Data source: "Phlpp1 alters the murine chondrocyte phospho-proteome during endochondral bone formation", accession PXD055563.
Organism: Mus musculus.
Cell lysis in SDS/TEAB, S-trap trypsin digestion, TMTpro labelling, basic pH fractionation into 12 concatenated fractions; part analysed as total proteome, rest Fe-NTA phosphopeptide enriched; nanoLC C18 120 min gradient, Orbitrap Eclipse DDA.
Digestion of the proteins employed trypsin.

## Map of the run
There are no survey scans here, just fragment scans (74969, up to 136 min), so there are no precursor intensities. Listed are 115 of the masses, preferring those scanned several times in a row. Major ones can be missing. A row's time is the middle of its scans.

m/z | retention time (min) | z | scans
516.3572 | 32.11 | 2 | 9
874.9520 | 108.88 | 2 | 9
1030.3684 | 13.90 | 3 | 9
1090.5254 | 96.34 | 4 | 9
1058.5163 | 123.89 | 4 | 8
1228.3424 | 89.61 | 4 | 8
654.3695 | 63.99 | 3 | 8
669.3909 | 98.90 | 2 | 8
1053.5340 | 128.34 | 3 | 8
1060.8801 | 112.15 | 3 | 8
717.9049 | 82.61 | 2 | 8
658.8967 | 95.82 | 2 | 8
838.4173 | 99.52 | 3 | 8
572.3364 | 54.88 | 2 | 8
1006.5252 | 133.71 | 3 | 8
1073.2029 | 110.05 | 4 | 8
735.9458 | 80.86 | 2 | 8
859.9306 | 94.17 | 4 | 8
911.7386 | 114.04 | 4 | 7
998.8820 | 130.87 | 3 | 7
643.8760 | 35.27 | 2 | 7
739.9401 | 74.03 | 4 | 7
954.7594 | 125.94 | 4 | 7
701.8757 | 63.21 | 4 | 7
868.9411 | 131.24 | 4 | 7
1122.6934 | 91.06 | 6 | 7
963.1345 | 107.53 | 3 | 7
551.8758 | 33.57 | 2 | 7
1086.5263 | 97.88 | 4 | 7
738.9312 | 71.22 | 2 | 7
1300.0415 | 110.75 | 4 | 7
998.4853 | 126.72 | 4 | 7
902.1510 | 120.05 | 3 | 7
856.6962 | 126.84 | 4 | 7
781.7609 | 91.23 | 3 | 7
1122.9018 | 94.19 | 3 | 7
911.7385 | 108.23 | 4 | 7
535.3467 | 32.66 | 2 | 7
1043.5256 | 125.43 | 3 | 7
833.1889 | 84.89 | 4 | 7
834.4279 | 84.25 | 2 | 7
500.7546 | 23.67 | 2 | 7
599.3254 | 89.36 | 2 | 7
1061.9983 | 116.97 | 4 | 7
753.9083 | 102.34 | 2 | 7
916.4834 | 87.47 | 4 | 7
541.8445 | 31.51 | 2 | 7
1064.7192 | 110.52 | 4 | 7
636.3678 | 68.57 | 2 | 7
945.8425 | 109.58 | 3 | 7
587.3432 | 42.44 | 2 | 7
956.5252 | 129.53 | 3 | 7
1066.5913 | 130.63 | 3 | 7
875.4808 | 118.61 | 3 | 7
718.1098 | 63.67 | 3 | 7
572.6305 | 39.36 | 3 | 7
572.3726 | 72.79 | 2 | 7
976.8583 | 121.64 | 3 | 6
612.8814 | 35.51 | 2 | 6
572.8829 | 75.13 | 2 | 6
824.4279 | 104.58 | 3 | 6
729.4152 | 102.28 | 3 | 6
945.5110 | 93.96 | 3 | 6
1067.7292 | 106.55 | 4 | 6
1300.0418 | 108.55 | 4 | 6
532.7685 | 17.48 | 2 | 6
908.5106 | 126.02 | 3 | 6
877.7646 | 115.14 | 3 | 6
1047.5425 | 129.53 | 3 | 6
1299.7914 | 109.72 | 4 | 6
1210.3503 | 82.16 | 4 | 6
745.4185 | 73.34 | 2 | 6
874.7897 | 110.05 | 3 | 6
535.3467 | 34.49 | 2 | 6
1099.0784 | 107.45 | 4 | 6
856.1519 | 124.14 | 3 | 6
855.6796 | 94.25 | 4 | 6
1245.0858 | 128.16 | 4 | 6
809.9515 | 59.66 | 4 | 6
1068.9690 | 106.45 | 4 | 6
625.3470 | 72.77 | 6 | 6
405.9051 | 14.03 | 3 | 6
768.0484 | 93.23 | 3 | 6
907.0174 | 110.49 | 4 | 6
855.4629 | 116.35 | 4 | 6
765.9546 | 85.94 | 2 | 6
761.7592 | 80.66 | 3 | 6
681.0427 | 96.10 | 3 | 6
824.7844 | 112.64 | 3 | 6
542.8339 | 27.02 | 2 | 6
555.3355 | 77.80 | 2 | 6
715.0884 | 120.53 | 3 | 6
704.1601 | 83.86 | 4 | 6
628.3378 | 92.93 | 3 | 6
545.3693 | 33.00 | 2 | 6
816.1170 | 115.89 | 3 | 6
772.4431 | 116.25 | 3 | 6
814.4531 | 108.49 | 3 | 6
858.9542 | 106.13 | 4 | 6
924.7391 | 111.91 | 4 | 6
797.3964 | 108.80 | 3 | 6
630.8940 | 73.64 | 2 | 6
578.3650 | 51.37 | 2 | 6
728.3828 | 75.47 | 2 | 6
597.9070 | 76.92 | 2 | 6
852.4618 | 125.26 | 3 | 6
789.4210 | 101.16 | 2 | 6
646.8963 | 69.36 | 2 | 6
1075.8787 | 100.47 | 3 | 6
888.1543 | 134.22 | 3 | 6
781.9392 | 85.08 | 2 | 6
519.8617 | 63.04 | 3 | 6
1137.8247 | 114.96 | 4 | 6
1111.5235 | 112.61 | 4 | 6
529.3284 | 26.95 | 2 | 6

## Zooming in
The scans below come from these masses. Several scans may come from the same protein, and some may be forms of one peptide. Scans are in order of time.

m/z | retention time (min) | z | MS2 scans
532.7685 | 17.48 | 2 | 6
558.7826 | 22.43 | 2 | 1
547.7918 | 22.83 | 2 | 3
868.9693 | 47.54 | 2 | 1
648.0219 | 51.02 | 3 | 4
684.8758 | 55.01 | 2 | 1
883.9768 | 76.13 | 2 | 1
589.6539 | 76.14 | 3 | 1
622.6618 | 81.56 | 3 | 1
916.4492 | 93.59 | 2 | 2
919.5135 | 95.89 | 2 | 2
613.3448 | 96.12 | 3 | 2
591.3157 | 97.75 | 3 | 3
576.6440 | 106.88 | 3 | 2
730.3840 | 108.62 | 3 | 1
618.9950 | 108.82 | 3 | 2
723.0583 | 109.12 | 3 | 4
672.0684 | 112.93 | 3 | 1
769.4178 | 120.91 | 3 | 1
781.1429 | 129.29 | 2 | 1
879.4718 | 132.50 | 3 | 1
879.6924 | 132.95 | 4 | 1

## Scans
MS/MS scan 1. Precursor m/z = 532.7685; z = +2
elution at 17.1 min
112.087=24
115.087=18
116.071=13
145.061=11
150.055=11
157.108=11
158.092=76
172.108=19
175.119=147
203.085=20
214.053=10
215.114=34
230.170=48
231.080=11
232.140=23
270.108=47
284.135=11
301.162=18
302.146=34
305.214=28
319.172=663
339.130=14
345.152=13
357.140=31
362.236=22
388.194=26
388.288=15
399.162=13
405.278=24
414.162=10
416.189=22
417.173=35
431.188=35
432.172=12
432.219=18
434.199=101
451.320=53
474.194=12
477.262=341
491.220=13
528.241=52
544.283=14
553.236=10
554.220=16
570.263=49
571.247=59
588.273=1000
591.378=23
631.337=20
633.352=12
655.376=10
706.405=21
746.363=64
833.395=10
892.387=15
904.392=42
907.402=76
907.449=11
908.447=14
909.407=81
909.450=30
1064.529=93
Peptide call: (tmtpro)-GDPGDSGR
P(correct): 99%
Not ruled out: none close
Protein: Collagen alpha-3(VI) chain (Col6a3, E9PWQ3)
Ions assigned: immonium R-NH3 (112.09), internal SG (145.06), y1-H2O (157.11), y1-NH3 (158.09), y1 (175.12), y2-NH3 (215.11), y2 (232.14), internal DPG (270.11), y3-H2O (301.16), y3-NH3 (302.15), intact tag (305.21), y3 (319.17), internal PGDS (357.14), b1 (362.24), internal PGDSG (414.16), y4-H2O (416.19), y4-NH3 (417.17), y4 (434.20), y5-NH3 (474.19), b2 (477.26), y5 (491.22), y6-H2O (570.26), y6-NH3 (571.25), y6 (588.27), b4 (631.34), b5 (746.36), b6 (833.40), precursor (1064.53)

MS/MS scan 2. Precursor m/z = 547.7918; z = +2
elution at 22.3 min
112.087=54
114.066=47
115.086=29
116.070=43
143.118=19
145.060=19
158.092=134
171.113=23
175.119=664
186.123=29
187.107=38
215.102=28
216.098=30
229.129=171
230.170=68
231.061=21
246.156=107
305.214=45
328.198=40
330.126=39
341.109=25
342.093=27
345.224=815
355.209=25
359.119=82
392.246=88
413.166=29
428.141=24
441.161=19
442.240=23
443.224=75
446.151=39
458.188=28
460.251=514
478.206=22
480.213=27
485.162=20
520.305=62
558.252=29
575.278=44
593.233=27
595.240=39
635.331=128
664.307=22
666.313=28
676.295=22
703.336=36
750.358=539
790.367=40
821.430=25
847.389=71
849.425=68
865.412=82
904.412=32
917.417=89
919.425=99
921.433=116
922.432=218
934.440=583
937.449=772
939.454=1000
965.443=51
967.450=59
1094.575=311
Peptide call: (tmtpro)-SQDDVAR
P(correct): 99%
Not ruled out: none close
Protein: Collagen alpha-3(VI) chain (Col6a3, E9PWQ3)
Ions assigned: immonium R-NH3 (112.09), internal VA-CO (143.12), y1-NH3 (158.09), internal VA (171.11), y1 (175.12), internal DV-CO (187.11), internal DV (215.10), y2-NH3 (229.13), internal DD (231.06), y2 (246.16), intact tag (305.21), y3-NH3 (328.20), y3 (345.22), internal QDD (359.12), b1 (392.25), y4-H2O (442.24), y4-NH3 (443.22), internal QDDV (458.19), y4 (460.25), b2 (520.31), y5-NH3 (558.25), y5 (575.28), b3 (635.33), y6 (703.34), b4 (750.36), a5 (821.43), b5 (849.43), precursor (1094.58)

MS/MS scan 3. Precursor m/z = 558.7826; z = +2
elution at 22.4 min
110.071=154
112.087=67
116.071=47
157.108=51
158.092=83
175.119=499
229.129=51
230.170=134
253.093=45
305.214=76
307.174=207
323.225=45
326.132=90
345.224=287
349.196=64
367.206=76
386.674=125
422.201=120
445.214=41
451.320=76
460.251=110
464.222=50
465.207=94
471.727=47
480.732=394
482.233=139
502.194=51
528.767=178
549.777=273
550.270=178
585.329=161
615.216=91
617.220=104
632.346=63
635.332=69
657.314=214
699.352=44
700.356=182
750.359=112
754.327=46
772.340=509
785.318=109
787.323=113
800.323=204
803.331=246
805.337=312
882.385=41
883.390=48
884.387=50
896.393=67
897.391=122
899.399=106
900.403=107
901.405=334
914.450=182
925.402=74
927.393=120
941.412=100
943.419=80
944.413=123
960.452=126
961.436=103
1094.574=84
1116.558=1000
Against scan 2, the neutral mass is about 21.98 Da heavier. The peaks in common include that scan's y1, y3 and y4. Moved by the same mass: scan 2's b3 to 657.31, b4 to 772.34.
Peptide call: (tmtpro)-SQDDVAR, carrying a sodium ion in place of a proton (+21.982 Da) at an undetermined site
P(correct): 90%
Not ruled out: none close
Protein: Collagen alpha-3(VI) chain (Col6a3, E9PWQ3)
Ions assigned: immonium R-NH3 (112.09), y1-H2O (157.11), y1-NH3 (158.09), y1 (175.12), y2-NH3 (229.13), intact tag (305.21), y3 (345.22), y4 (460.25), precursor-H2O++ (549.78), precursor-NH3++ (550.27), b3 (657.31), b4-H2O (754.33), b4 (772.34), precursor (1116.56)

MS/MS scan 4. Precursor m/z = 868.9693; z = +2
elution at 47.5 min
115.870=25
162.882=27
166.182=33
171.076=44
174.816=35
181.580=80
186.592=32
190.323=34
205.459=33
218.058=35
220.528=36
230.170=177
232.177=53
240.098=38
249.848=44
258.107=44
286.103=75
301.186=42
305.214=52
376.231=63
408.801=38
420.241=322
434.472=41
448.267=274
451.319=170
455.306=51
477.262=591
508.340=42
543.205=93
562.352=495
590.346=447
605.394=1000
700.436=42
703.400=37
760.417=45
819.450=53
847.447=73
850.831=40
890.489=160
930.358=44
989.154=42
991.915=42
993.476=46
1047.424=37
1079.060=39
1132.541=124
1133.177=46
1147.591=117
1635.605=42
Peptide call: (tmtpro)-DGIP(ox)GSP(ox)GDPGK(tmtpro)
P(correct): 75%
Not ruled out: none close
Protein: Collagen alpha-3(VI) chain (Col6a3, E9PWQ3), if the peptide is right
Ions assigned: internal P(ox)G (171.08), internal P(ox)GS-H2O (240.10), internal P(ox)GS (258.11), internal P(ox)GD (286.10), intact tag (305.21), b1 (420.24), y1 (451.32), b2 (477.26), y2 (508.34), internal P(ox)GSP(ox)GD (543.21), a3 (562.35), b3 (590.35), y3 (605.39), b4 (703.40), b5 (760.42), a6 (819.45), b6 (847.45), y6 (890.49), b9 (1132.54), y9 (1147.59)

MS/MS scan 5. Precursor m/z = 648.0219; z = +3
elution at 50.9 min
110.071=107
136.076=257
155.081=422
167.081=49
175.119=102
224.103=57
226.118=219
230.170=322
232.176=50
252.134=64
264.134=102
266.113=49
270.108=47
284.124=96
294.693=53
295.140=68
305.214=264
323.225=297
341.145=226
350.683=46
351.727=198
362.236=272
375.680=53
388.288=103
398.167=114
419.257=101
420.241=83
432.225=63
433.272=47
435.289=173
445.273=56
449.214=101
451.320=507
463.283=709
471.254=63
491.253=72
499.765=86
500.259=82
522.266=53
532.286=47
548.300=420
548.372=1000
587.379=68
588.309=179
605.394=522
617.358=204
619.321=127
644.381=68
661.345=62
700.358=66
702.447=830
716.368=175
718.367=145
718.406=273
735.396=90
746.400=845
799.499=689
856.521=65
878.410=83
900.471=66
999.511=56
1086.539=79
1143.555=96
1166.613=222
Peptide call: (tmtpro)-GTPGEPGADGPPGPK(tmtpro)
P(correct): 99%
Not ruled out: none close
Protein: Collagen alpha-3(VI) chain (Col6a3, E9PWQ3)
Ions assigned: internal PG (155.08), internal PGA (226.12), internal GPP (252.13), internal PGE-H2O (266.11), internal DGP (270.11), internal PGE (284.12), intact tag (305.21), internal GEPG (341.15), y4++ (351.73), b1 (362.24), internal PGADG (398.17), a2 (435.29), b2-H2O (445.27), y1 (451.32), b2 (463.28), y2 (548.37), y3 (605.39), b4 (617.36), y4 (702.45), a5 (718.41), b5 (746.40), y5 (799.50), y6 (856.52), b7 (900.47), b9 (1086.54), b10 (1143.56)

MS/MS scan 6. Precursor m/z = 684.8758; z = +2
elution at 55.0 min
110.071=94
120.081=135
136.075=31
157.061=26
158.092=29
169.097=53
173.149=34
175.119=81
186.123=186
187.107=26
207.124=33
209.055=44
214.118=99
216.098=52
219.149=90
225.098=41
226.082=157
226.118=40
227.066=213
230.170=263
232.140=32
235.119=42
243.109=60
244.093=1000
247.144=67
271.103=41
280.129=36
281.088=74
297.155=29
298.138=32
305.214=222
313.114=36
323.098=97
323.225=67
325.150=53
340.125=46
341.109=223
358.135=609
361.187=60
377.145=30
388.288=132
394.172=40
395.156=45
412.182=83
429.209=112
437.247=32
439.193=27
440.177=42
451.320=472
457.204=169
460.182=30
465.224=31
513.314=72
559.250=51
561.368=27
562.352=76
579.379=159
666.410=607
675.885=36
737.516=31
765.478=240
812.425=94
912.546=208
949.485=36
Peptide call: DQNVFVSQK(tmtpro)
P(correct): 99%
Not ruled out: none close
Protein: Collagen alpha-3(VI) chain (Col6a3, E9PWQ3)
Ions assigned: immonium F (120.08), internal VS-H2O (169.10), internal NV-CO (186.12), internal VS (187.11), internal NV (214.12), a2 (216.10), internal VF-CO (219.15), b2-H2O (226.08), b2-NH3 (227.07), internal QN (243.11), b2 (244.09), internal VF (247.14), intact tag (305.21), b3-H2O (340.13), b3-NH3 (341.11), b3 (358.14), internal NVF (361.19), a4 (429.21), b4-H2O (439.19), b4-NH3 (440.18), y1 (451.32), b4 (457.20), y2-H2O (561.37), y2-NH3 (562.35), y2 (579.38), y3 (666.41), y4 (765.48), y5 (912.55)

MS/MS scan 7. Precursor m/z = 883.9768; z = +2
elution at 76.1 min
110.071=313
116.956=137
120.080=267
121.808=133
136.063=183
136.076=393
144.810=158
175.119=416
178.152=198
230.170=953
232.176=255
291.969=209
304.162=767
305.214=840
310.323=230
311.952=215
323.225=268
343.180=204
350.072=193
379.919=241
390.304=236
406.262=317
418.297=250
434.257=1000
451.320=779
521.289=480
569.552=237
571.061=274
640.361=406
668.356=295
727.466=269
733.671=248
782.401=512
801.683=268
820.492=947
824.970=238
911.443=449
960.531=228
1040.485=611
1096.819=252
Peptide call: (tmtpro)-ESFNEEYLK(tmtpro)
P(correct): 99%
Not ruled out: none close
Protein: Acid sphingomyelinase-like phosphodiesterase 3b (Smpdl3b, P58242)
Ions assigned: immonium F (120.08), immonium Y (136.08), intact tag (305.21), a1 (406.26), b1 (434.26), y1 (451.32), b2 (521.29), a3 (640.36), b3 (668.36), y3 (727.47), b4 (782.40), b5 (911.44), b6 (1040.49)

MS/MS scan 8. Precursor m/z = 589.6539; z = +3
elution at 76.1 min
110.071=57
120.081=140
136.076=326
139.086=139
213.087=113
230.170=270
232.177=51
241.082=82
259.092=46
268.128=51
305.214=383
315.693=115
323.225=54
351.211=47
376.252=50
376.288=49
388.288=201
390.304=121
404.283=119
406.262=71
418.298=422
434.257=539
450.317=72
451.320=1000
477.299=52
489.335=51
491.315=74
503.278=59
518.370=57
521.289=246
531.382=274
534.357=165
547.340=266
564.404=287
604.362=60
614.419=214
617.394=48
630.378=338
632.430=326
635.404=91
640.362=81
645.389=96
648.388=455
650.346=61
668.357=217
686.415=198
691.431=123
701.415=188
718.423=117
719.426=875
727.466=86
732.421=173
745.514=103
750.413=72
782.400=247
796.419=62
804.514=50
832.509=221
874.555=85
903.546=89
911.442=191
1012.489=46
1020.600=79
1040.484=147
Same neutral mass as scan 7, in a different charge state and at about the same time. The peaks in common include that scan's b1, b2, b3, b4, b5, b6, y1 and y3.
Peptide call: (tmtpro)-ESFNEEYLK(tmtpro)
P(correct): 99%
Not ruled out: none close
Protein: Acid sphingomyelinase-like phosphodiesterase 3b (Smpdl3b, P58242)
Ions assigned: immonium F (120.08), immonium Y (136.08), intact tag (305.21), a1 (406.26), b1 (434.26), y1 (451.32), b2-H2O (503.28), b2 (521.29), y2 (564.40), a3 (640.36), b3-H2O (650.35), b3 (668.36), y3 (727.47), b4 (782.40), b5 (911.44), a6 (1012.49), b6 (1040.48)

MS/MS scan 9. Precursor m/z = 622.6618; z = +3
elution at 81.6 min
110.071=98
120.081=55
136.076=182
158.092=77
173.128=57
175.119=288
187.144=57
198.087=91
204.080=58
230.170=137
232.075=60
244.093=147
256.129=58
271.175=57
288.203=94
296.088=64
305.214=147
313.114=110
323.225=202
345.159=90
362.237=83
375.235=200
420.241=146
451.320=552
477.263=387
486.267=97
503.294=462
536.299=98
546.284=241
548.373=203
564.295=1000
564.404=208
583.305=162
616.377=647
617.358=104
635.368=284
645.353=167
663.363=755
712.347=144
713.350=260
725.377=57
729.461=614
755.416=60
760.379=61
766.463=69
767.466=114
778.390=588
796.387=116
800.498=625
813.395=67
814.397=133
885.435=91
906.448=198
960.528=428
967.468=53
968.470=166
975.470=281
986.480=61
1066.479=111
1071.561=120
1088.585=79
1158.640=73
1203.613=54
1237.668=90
Peptide call: (tmtpro)-GDSVDQC(cam)ALIQSIR
P(correct): 99%
Not ruled out: none close
Protein: Collagen alpha-3(VI) chain (Col6a3, E9PWQ3)
Ions assigned: y1-NH3 (158.09), y1 (175.12), internal C(cam)A-CO (204.08), internal C(cam)A (232.08), internal DQ (244.09), y2-NH3 (271.18), y2 (288.20), intact tag (305.21), internal C(cam)AL (345.16), b1 (362.24), y3 (375.24), b2 (477.26), y4-NH3 (486.27), y4 (503.29), a3 (536.30), b3-H2O (546.28), b3 (564.30), y5 (616.38), a4 (635.37), b4-H2O (645.35), b4 (663.36), y6 (729.46), b5-H2O (760.38), b5 (778.39), y7 (800.50), b6 (906.45), y8 (960.53), b7 (1066.48), y9-NH3 (1071.56), y9 (1088.59), y10 (1203.61)

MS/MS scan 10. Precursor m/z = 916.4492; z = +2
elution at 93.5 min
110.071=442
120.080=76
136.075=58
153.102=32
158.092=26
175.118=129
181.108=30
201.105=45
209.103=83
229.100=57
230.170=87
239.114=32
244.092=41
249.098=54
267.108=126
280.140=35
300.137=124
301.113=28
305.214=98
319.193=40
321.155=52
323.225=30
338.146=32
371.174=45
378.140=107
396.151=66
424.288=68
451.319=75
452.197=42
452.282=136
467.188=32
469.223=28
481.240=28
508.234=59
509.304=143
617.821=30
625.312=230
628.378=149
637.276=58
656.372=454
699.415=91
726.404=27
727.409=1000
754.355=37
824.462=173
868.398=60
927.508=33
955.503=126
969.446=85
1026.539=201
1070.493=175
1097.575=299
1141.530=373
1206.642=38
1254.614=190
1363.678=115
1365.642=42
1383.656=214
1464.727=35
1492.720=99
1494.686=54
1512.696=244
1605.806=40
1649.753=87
Peptide call: none found

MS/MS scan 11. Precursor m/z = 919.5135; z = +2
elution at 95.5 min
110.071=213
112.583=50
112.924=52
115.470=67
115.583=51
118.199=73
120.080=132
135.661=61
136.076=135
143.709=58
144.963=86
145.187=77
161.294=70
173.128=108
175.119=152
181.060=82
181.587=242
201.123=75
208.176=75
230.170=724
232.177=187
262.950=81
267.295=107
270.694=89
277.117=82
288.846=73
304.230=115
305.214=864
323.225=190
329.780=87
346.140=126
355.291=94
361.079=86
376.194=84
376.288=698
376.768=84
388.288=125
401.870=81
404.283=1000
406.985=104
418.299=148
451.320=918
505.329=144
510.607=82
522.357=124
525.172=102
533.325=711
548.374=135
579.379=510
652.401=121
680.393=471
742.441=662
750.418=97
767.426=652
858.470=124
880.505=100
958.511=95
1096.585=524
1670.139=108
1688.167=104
Peptide call: (tmtpro)-VEFSLTDYGAK(tmtpro)
P(correct): 99%
Not ruled out: none close
Protein: Collagen alpha-3(VI) chain (Col6a3, E9PWQ3)
Ions assigned: immonium F (120.08), immonium Y (136.08), internal SL-CO (173.13), internal SL (201.12), internal EF (277.12), intact tag (305.21), a1 (376.29), b1 (404.28), y1 (451.32), a2 (505.33), y2 (522.36), b2 (533.33), y3 (579.38), a3 (652.40), b3 (680.39), y4 (742.44), b4 (767.43), b5 (880.51), y6 (958.51), b7 (1096.59)

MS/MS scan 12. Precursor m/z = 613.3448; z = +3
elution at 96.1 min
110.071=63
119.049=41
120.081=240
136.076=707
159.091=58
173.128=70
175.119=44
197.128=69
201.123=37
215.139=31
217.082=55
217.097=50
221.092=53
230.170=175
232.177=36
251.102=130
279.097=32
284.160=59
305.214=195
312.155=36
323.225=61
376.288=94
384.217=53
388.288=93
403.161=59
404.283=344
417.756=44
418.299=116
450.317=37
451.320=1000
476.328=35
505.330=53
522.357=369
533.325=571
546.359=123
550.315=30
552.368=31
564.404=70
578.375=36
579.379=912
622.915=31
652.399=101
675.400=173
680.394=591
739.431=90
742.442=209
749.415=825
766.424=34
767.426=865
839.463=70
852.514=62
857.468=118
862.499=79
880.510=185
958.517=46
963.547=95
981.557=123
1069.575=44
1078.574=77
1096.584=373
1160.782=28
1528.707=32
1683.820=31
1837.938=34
Same neutral mass as scan 11, at another charge. Shared peaks include that scan's b4, b5, b7, y1, y2, y3, y4 and y6.
Peptide call: (tmtpro)-VEFSLTDYGAK(tmtpro)
P(correct): 99%
Not ruled out: none close
Protein: Collagen alpha-3(VI) chain (Col6a3, E9PWQ3)
Ions assigned: immonium F (120.08), immonium Y (136.08), internal SL-CO (173.13), internal LT-H2O (197.13), internal SL (201.12), internal LT (215.14), internal TD (217.08), internal YG (221.09), internal DY-CO (251.10), internal DY (279.10), intact tag (305.21), a1 (376.29), b1 (404.28), y1 (451.32), a2 (505.33), y2 (522.36), b2 (533.33), y3 (579.38), a3 (652.40), b3 (680.39), a4 (739.43), y4 (742.44), b4-H2O (749.42), b4 (767.43), y5-H2O (839.46), a5 (852.51), y5 (857.47), b5-H2O (862.50), b5 (880.51), y6 (958.52), b6-H2O (963.55), b6 (981.56), b7-H2O (1078.57), b7 (1096.58)

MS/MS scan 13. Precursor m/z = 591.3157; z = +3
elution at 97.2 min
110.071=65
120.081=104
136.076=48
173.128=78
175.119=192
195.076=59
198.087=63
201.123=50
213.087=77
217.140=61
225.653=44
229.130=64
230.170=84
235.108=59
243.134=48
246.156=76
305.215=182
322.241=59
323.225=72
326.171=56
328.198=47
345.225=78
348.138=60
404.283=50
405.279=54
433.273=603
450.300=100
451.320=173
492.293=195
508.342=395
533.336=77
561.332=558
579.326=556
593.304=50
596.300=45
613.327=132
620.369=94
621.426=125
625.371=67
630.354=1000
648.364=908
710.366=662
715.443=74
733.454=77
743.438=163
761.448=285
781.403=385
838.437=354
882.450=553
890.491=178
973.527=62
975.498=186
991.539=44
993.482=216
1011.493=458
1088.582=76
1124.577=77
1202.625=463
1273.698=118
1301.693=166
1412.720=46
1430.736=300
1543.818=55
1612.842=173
Peptide call: (tmtpro)-QQSLETAMSFVAR
P(correct): 99%
Not ruled out: none close
Protein: Collagen alpha-3(VI) chain (Col6a3, E9PWQ3)
Ions assigned: immonium F (120.08), internal SL-CO (173.13), y1 (175.12), internal SL (201.12), y2-NH3 (229.13), internal SF (235.11), internal LE (243.13), y2 (246.16), intact tag (305.22), y3-NH3 (328.20), y3 (345.23), a1 (405.28), b1 (433.27), y4 (492.29), a2 (533.34), b2 (561.33), y5 (579.33), a3 (620.37), b3-H2O (630.35), b3 (648.36), y6 (710.37), a4 (733.45), b4-H2O (743.44), b4 (761.45), y7 (781.40), y8 (882.45), b5 (890.49), b6-H2O (973.53), b6 (991.54), y9-H2O (993.48), y9 (1011.49), y10 (1124.58)

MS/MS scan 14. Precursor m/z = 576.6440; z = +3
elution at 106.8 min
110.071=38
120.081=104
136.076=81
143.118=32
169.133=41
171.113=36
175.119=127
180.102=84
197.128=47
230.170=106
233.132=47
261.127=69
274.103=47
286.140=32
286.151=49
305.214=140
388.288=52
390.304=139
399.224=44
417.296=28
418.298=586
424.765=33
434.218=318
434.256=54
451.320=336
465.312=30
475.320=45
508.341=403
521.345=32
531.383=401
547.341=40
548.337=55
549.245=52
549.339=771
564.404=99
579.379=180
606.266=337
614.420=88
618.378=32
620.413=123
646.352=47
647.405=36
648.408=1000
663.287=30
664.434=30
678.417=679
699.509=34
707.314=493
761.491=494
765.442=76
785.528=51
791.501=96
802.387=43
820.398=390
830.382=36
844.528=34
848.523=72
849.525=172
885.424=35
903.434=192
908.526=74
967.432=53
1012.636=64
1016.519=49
Peptide call: (tmtpro)-IMVLM(ox)LTGDMQR
P(correct): 99%
Not ruled out: none close
Protein: Collagen alpha-3(VI) chain (Col6a3, E9PWQ3)
Ions assigned: y1 (175.12), internal LM(ox)-CO (233.13), internal LM(ox) (261.13), internal TGD (274.10), y2-NH3 (286.15), intact tag (305.21), a1 (390.30), b1 (418.30), y3 (434.22), a2 (521.35), y4 (549.25), b2 (549.34), y5 (606.27), a3 (620.41), b3 (648.41), y6 (707.31), b4 (761.49), y7-H2O (802.39), y7 (820.40), b5-CH4SO (844.53), y8-CH4SO (903.43), b5 (908.53), y8 (967.43), y9-CH4SO (1016.52)
Looks chimeric with: (tmtpro)-ILM(ox)LGLDAAGK(tmtpro) (3+), giving y1 (451.32), y2 (508.34), b2 (531.38), y3 (579.38), b3 (678.42), y5 (765.44), b4 (791.50), b5 (848.52)

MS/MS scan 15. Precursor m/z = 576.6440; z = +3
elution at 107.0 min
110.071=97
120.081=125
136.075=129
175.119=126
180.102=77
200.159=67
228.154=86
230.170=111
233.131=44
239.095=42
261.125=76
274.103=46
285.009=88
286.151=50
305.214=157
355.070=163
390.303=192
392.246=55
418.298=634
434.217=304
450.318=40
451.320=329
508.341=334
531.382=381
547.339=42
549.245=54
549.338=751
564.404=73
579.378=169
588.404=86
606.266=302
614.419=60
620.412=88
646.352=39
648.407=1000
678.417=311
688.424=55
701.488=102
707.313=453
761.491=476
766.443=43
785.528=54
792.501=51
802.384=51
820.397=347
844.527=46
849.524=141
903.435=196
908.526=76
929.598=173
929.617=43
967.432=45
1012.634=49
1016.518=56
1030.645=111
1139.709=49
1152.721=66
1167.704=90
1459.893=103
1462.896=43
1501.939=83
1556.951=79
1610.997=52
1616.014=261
Same precursor as scan 14 and at about the same time. Shared peaks include scan 14's b5, y1, y3, y4, y5, y6, y7 and y8.
Peptide call: (tmtpro)-IMVLM(ox)LTGDMQR
P(correct): 99%
Not ruled out: none close
Protein: Collagen alpha-3(VI) chain (Col6a3, E9PWQ3)
Ions assigned: y1 (175.12), internal LM(ox)-CO (233.13), internal LM(ox) (261.13), internal TGD (274.10), y2-NH3 (286.15), intact tag (305.21), a1 (390.30), b1 (418.30), y3 (434.22), y4 (549.25), b2 (549.34), y5 (606.27), a3 (620.41), b3 (648.41), y6 (707.31), b4 (761.49), y7-H2O (802.38), y7 (820.40), b5-CH4SO (844.53), y8-CH4SO (903.44), b5 (908.53), y8 (967.43), y9-CH4SO (1016.52)

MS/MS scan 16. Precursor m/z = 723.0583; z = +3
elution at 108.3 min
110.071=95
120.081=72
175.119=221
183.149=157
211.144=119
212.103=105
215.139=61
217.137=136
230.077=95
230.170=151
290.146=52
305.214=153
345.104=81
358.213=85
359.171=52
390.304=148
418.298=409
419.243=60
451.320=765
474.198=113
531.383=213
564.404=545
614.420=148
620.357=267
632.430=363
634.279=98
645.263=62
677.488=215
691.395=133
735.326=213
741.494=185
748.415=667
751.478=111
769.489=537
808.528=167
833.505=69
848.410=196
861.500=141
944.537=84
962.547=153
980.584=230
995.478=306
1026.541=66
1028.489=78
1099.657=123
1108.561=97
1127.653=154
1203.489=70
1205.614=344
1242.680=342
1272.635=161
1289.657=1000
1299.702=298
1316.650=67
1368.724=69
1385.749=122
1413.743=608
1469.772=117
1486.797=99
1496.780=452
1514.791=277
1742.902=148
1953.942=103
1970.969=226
Peptide call: (tmtpro)-LSDAGITPLFLTSQEDR
P(correct): 99%
Not ruled out: none close
Protein: Collagen alpha-3(VI) chain (Col6a3, E9PWQ3)
Ions assigned: immonium F (120.08), y1 (175.12), y2 (290.15), intact tag (305.21), internal PLF (358.21), a1 (390.30), b1 (418.30), b3 (620.36), y5 (634.28), b4 (691.40), y6 (735.33), b5 (748.42), a6 (833.51), y7 (848.41), b6 (861.50), b7-H2O (944.54), b7 (962.55), y8 (995.48), y9 (1108.56), y10 (1205.61)

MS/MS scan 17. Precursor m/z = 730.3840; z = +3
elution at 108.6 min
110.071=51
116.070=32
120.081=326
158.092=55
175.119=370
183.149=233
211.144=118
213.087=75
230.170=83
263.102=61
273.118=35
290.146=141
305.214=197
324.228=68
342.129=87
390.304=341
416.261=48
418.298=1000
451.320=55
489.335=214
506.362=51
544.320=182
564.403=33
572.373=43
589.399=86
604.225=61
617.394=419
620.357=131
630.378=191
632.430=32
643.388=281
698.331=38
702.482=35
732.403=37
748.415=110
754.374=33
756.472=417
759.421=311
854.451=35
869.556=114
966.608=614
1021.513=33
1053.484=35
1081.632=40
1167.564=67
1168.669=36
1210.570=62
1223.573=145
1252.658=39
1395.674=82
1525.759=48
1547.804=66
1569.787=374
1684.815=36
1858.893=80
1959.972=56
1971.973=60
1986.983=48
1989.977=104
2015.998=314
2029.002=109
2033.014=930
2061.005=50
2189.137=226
Peptide call: (tmtpro)-LSDAGITPLFLTSQEDR + a sodium ion in place of a proton (+21.982 Da) (site open)
P(correct): 40%
Not ruled out: none close
Protein: Collagen alpha-3(VI) chain (Col6a3, E9PWQ3), if the peptide is right
Ions assigned: immonium F (120.08), y1-NH3 (158.09), y1 (175.12), y2-NH3 (273.12), y2 (290.15), intact tag (305.21), a1 (390.30), b1 (418.30), b3 (620.36), b5 (748.42), y10-NH3 (1210.57), y14 (1569.79), y15 (1684.82), precursor (2189.14)

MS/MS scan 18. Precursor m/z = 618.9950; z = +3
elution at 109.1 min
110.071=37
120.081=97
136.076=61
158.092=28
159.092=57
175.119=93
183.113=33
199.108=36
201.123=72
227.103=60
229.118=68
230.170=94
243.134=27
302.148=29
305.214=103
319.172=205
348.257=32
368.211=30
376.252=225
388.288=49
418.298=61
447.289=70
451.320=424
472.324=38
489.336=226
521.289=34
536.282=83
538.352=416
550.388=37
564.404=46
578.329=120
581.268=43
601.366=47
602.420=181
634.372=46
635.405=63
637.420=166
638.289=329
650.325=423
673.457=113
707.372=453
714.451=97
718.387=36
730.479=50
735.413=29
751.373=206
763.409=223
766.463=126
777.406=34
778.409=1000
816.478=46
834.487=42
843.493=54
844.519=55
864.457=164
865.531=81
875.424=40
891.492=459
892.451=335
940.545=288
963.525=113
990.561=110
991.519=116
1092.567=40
Peptide call: (tmtpro)-AC(cam)NLEVILGFDGSR
P(correct): 99%
Not ruled out: none close
Protein: Collagen alpha-3(VI) chain (Col6a3, E9PWQ3)
Ions assigned: immonium F (120.08), y1-NH3 (158.09), y1 (175.12), y3-NH3 (302.15), intact tag (305.21), y3 (319.17), a1 (348.26), b1 (376.25), b2 (536.28), y5 (581.27), y6 (638.29), b3 (650.33), a4 (735.41), y7 (751.37), b4 (763.41), y8 (864.46), b5-NH3 (875.42), b5 (892.45), y9 (963.53), b6 (991.52), y10 (1092.57)

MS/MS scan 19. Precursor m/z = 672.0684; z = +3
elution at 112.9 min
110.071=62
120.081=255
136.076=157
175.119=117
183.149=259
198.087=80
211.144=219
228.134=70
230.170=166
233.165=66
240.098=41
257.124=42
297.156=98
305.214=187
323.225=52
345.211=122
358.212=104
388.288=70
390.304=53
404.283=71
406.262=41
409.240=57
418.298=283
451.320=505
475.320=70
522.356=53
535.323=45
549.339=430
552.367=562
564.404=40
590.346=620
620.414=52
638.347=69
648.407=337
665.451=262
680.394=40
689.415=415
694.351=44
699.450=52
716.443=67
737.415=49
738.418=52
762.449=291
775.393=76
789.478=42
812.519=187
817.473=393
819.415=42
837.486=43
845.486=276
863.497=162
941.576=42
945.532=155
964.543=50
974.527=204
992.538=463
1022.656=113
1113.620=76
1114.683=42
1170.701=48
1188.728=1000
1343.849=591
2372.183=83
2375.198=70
Peptide call: (tmtpro)-LMVNTEPLFLTK(tmtpro)
P(correct): 99%
Not ruled out: none close
Protein: Collagen alpha-3(VI) chain (Col6a3, E9PWQ3)
Ions assigned: immonium F (120.08), internal PL-CO (183.15), internal PL (211.14), intact tag (305.21), internal PLF (358.21), a1 (390.30), b1 (418.30), y1 (451.32), b2 (549.34), y2 (552.37), a3 (620.41), b3 (648.41), y3 (665.45), b4 (762.45), y4 (812.52), b5-H2O (845.49), b5 (863.50), a6 (964.54), b6-H2O (974.53), b6 (992.54), y6 (1022.66)

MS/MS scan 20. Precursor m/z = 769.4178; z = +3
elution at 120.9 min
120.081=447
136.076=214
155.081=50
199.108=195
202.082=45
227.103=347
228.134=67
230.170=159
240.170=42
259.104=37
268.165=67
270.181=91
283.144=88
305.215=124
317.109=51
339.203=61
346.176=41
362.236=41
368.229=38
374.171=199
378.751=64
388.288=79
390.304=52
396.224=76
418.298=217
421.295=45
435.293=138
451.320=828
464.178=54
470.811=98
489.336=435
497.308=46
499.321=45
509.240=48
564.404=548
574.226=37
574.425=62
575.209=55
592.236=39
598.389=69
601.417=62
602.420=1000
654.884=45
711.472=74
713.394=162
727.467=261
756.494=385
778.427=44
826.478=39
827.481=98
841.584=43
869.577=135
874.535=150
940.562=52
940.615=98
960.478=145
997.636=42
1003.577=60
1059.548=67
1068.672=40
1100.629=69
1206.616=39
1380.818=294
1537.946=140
Peptide call: IGVVQFSNDVFPEFYLK(tmtpro)
P(correct): 99%
Not ruled out: none close
Protein: Collagen alpha-3(VI) chain (Col6a3, E9PWQ3)
Ions assigned: immonium F (120.08), immonium Y (136.08), b3 (270.18), intact tag (305.22), internal SND (317.11), internal FPE (374.17), y1 (451.32), internal FSND (464.18), b5 (497.31), y2 (564.40), b7-H2O (713.39), y3 (727.47), y4 (874.54), b9 (960.48), y5 (1003.58), b10 (1059.55), y6 (1100.63), b11 (1206.62)

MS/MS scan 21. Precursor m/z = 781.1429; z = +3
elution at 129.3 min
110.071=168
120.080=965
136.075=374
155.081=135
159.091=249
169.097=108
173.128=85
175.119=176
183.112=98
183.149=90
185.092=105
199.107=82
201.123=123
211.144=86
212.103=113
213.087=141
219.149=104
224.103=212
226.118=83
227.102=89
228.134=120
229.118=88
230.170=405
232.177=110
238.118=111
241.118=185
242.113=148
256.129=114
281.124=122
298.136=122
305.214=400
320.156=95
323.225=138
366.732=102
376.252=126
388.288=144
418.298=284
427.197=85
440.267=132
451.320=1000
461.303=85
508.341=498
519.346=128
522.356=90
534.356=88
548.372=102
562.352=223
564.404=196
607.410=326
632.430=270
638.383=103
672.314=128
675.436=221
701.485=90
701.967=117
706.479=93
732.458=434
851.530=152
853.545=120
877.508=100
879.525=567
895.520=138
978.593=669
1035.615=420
Peptide call: (tmtpro)-SGLLGFVGPGSLVFVVGK(tmtpro)
P(correct): 99%
Not ruled out: none close
Protein: Disco-interacting protein 2 homolog B (Dip2b, Q3UH60)
Ions assigned: immonium F (120.08), internal GP (155.08), internal SL-CO (173.13), internal SL-H2O (183.11), internal SL (201.12), internal GPG (212.10), internal PGS-H2O (224.10), internal PGS (242.11), intact tag (305.21), y1 (451.32), y2 (508.34), a3 (534.36), b3 (562.35), y3 (607.41), b4 (675.44), y4 (706.48), b5 (732.46), a6 (851.53), y5 (853.55), b6 (879.53), b7 (978.59), b8 (1035.62)

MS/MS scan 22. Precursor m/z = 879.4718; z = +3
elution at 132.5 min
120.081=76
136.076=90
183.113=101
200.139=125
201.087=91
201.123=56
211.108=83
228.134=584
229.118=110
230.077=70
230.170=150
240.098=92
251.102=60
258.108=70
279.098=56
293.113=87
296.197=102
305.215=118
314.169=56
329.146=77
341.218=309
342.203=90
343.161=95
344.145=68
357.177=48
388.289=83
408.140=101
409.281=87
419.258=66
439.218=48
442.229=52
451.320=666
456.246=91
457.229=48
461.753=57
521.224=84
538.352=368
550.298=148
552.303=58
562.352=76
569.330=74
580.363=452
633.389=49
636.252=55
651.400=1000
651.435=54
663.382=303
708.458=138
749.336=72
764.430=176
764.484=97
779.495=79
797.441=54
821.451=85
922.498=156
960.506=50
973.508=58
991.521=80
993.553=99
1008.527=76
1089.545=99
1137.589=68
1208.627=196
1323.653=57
Peptide call: LNLLDLDYELAEQLDNIAEK(tmtpro)
P(correct): 99%
Not ruled out: none close
Protein: Collagen alpha-3(VI) chain (Col6a3, E9PWQ3)
Ions assigned: immonium Y (136.08), a2 (200.14), internal AE (201.09), internal LD-CO (201.12), b2-NH3 (211.11), b2 (228.13), internal LD (229.12), internal DN (230.08), internal EQ-H2O (240.10), internal DY-CO (251.10), internal EQ (258.11), internal DY (279.10), internal YE (293.11), intact tag (305.22), internal ELA (314.17), internal AEQ (329.15), b3 (341.22), internal LLD (342.20), internal LDN (343.16), internal DLD (344.15), internal QLD (357.18), internal DYE (408.14), internal LAEQ (442.23), y1 (451.32), internal NLLD (456.25), internal LDLD (457.23), internal LDYE (521.22), b5-NH3 (552.30), y2-H2O (562.35), b5 (569.33), y2 (580.36), y3-H2O (633.39), y3 (651.40), y4 (764.48), b7 (797.44), b8 (960.51), y6 (993.55), b9 (1089.55)

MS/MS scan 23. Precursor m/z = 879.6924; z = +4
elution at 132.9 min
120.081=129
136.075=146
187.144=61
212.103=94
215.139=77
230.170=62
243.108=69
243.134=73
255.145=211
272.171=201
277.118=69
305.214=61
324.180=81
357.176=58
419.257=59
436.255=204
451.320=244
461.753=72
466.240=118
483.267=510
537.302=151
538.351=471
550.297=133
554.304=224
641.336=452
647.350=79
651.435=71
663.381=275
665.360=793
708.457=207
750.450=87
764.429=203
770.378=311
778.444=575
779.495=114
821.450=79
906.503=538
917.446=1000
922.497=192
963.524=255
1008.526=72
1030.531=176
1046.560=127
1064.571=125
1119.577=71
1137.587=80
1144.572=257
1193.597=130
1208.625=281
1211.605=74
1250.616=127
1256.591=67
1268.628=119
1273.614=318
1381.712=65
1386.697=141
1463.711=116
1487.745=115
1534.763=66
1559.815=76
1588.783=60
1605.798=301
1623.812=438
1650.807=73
Peptide call: (tmtpro)-MTQLQGTM(ox)GLGNAIEYTIENIFESAPNPR
P(correct): 99%
Not ruled out: none close
Protein: Collagen alpha-3(VI) chain (Col6a3, E9PWQ3)
Ions assigned: immonium F (120.08), immonium Y (136.08), internal TI-CO (187.14), internal PN (212.10), internal TI (215.14), internal GNA (243.11), internal IE (243.13), y2-NH3 (255.15), y2 (272.17), internal FE (277.12), intact tag (305.21), internal IEN (357.18), b1 (436.26), y4-NH3 (466.24), y4 (483.27), b2 (537.30), y5 (554.30), y6 (641.34), b3-H2O (647.35), b3 (665.36), a4 (750.45), y7 (770.38), b4 (778.44), b5 (906.50), y8 (917.45), b6 (963.52), y9 (1030.53), b7-H2O (1046.56), b7 (1064.57), y10 (1144.57), b8-H2O (1193.60), b8 (1211.61), b9-H2O (1250.62), y11-NH3 (1256.59), b9 (1268.63), y11 (1273.61), b10 (1381.71), y12 (1386.70), y13 (1487.75), b12-H2O (1534.76), b13-CH4SO (1559.82), b13-H2O (1605.80), b13 (1623.81), y14 (1650.81)

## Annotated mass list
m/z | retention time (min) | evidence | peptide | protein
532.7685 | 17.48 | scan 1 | (tmtpro)-GDPGDSGR | Col6a3
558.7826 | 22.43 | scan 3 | (tmtpro)-SQDDVAR with a sodium ion in place of a proton (+21.982 Da); the site is not settled | Col6a3
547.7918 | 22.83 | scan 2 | (tmtpro)-SQDDVAR | Col6a3
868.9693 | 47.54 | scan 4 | (tmtpro)-DGIP(ox)GSP(ox)GDPGK(tmtpro) (uncertain) | Col6a3, if the peptide is right
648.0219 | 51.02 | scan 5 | (tmtpro)-GTPGEPGADGPPGPK(tmtpro) | Col6a3
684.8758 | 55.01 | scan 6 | DQNVFVSQK(tmtpro) | Col6a3
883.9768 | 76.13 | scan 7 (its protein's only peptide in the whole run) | (tmtpro)-ESFNEEYLK(tmtpro) | Smpdl3b (rests on one peptide)
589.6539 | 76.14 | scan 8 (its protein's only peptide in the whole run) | (tmtpro)-ESFNEEYLK(tmtpro) | Smpdl3b (rests on one peptide)
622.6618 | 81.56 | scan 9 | (tmtpro)-GDSVDQC(cam)ALIQSIR | Col6a3
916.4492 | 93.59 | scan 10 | unassigned | -
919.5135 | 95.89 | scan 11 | (tmtpro)-VEFSLTDYGAK(tmtpro) | Col6a3
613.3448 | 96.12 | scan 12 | (tmtpro)-VEFSLTDYGAK(tmtpro) | Col6a3
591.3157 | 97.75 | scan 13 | (tmtpro)-QQSLETAMSFVAR | Col6a3
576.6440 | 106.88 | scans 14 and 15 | (tmtpro)-IMVLM(ox)LTGDMQR | Col6a3
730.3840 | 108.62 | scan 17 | (tmtpro)-LSDAGITPLFLTSQEDR, carrying a sodium ion in place of a proton (+21.982 Da) at an undetermined site (only a guess) | Col6a3, if the peptide is right
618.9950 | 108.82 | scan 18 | (tmtpro)-AC(cam)NLEVILGFDGSR | Col6a3
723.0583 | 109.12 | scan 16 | (tmtpro)-LSDAGITPLFLTSQEDR | Col6a3
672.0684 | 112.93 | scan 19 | (tmtpro)-LMVNTEPLFLTK(tmtpro) | Col6a3
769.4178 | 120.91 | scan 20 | IGVVQFSNDVFPEFYLK(tmtpro) | Col6a3
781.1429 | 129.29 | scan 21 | (tmtpro)-SGLLGFVGPGSLVFVVGK(tmtpro) | Dip2b
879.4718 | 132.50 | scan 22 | LNLLDLDYELAEQLDNIAEK(tmtpro) | Col6a3
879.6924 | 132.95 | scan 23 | (tmtpro)-MTQLQGTM(ox)GLGNAIEYTIENIFESAPNPR | Col6a3

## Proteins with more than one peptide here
- Scans 1, 2, 3, 5, 6, 9, 11, 12, 13, 14, 15, 16, 18, 19, 20, 22 and 23: 14 peptides of Collagen alpha-3(VI) chain (Col6a3, E9PWQ3). These scans cover residues 1472-1488, 1549-1555, 1831-1853, 2005-2024, 2152-2159, 2320-2334, 2368-2381, 2481-2493, 2530-2546, 2682-2692, 2703-2731, 2735-2746 and 3213-3224 of its 3284 residues. Scans 4 and 17 may belong here too.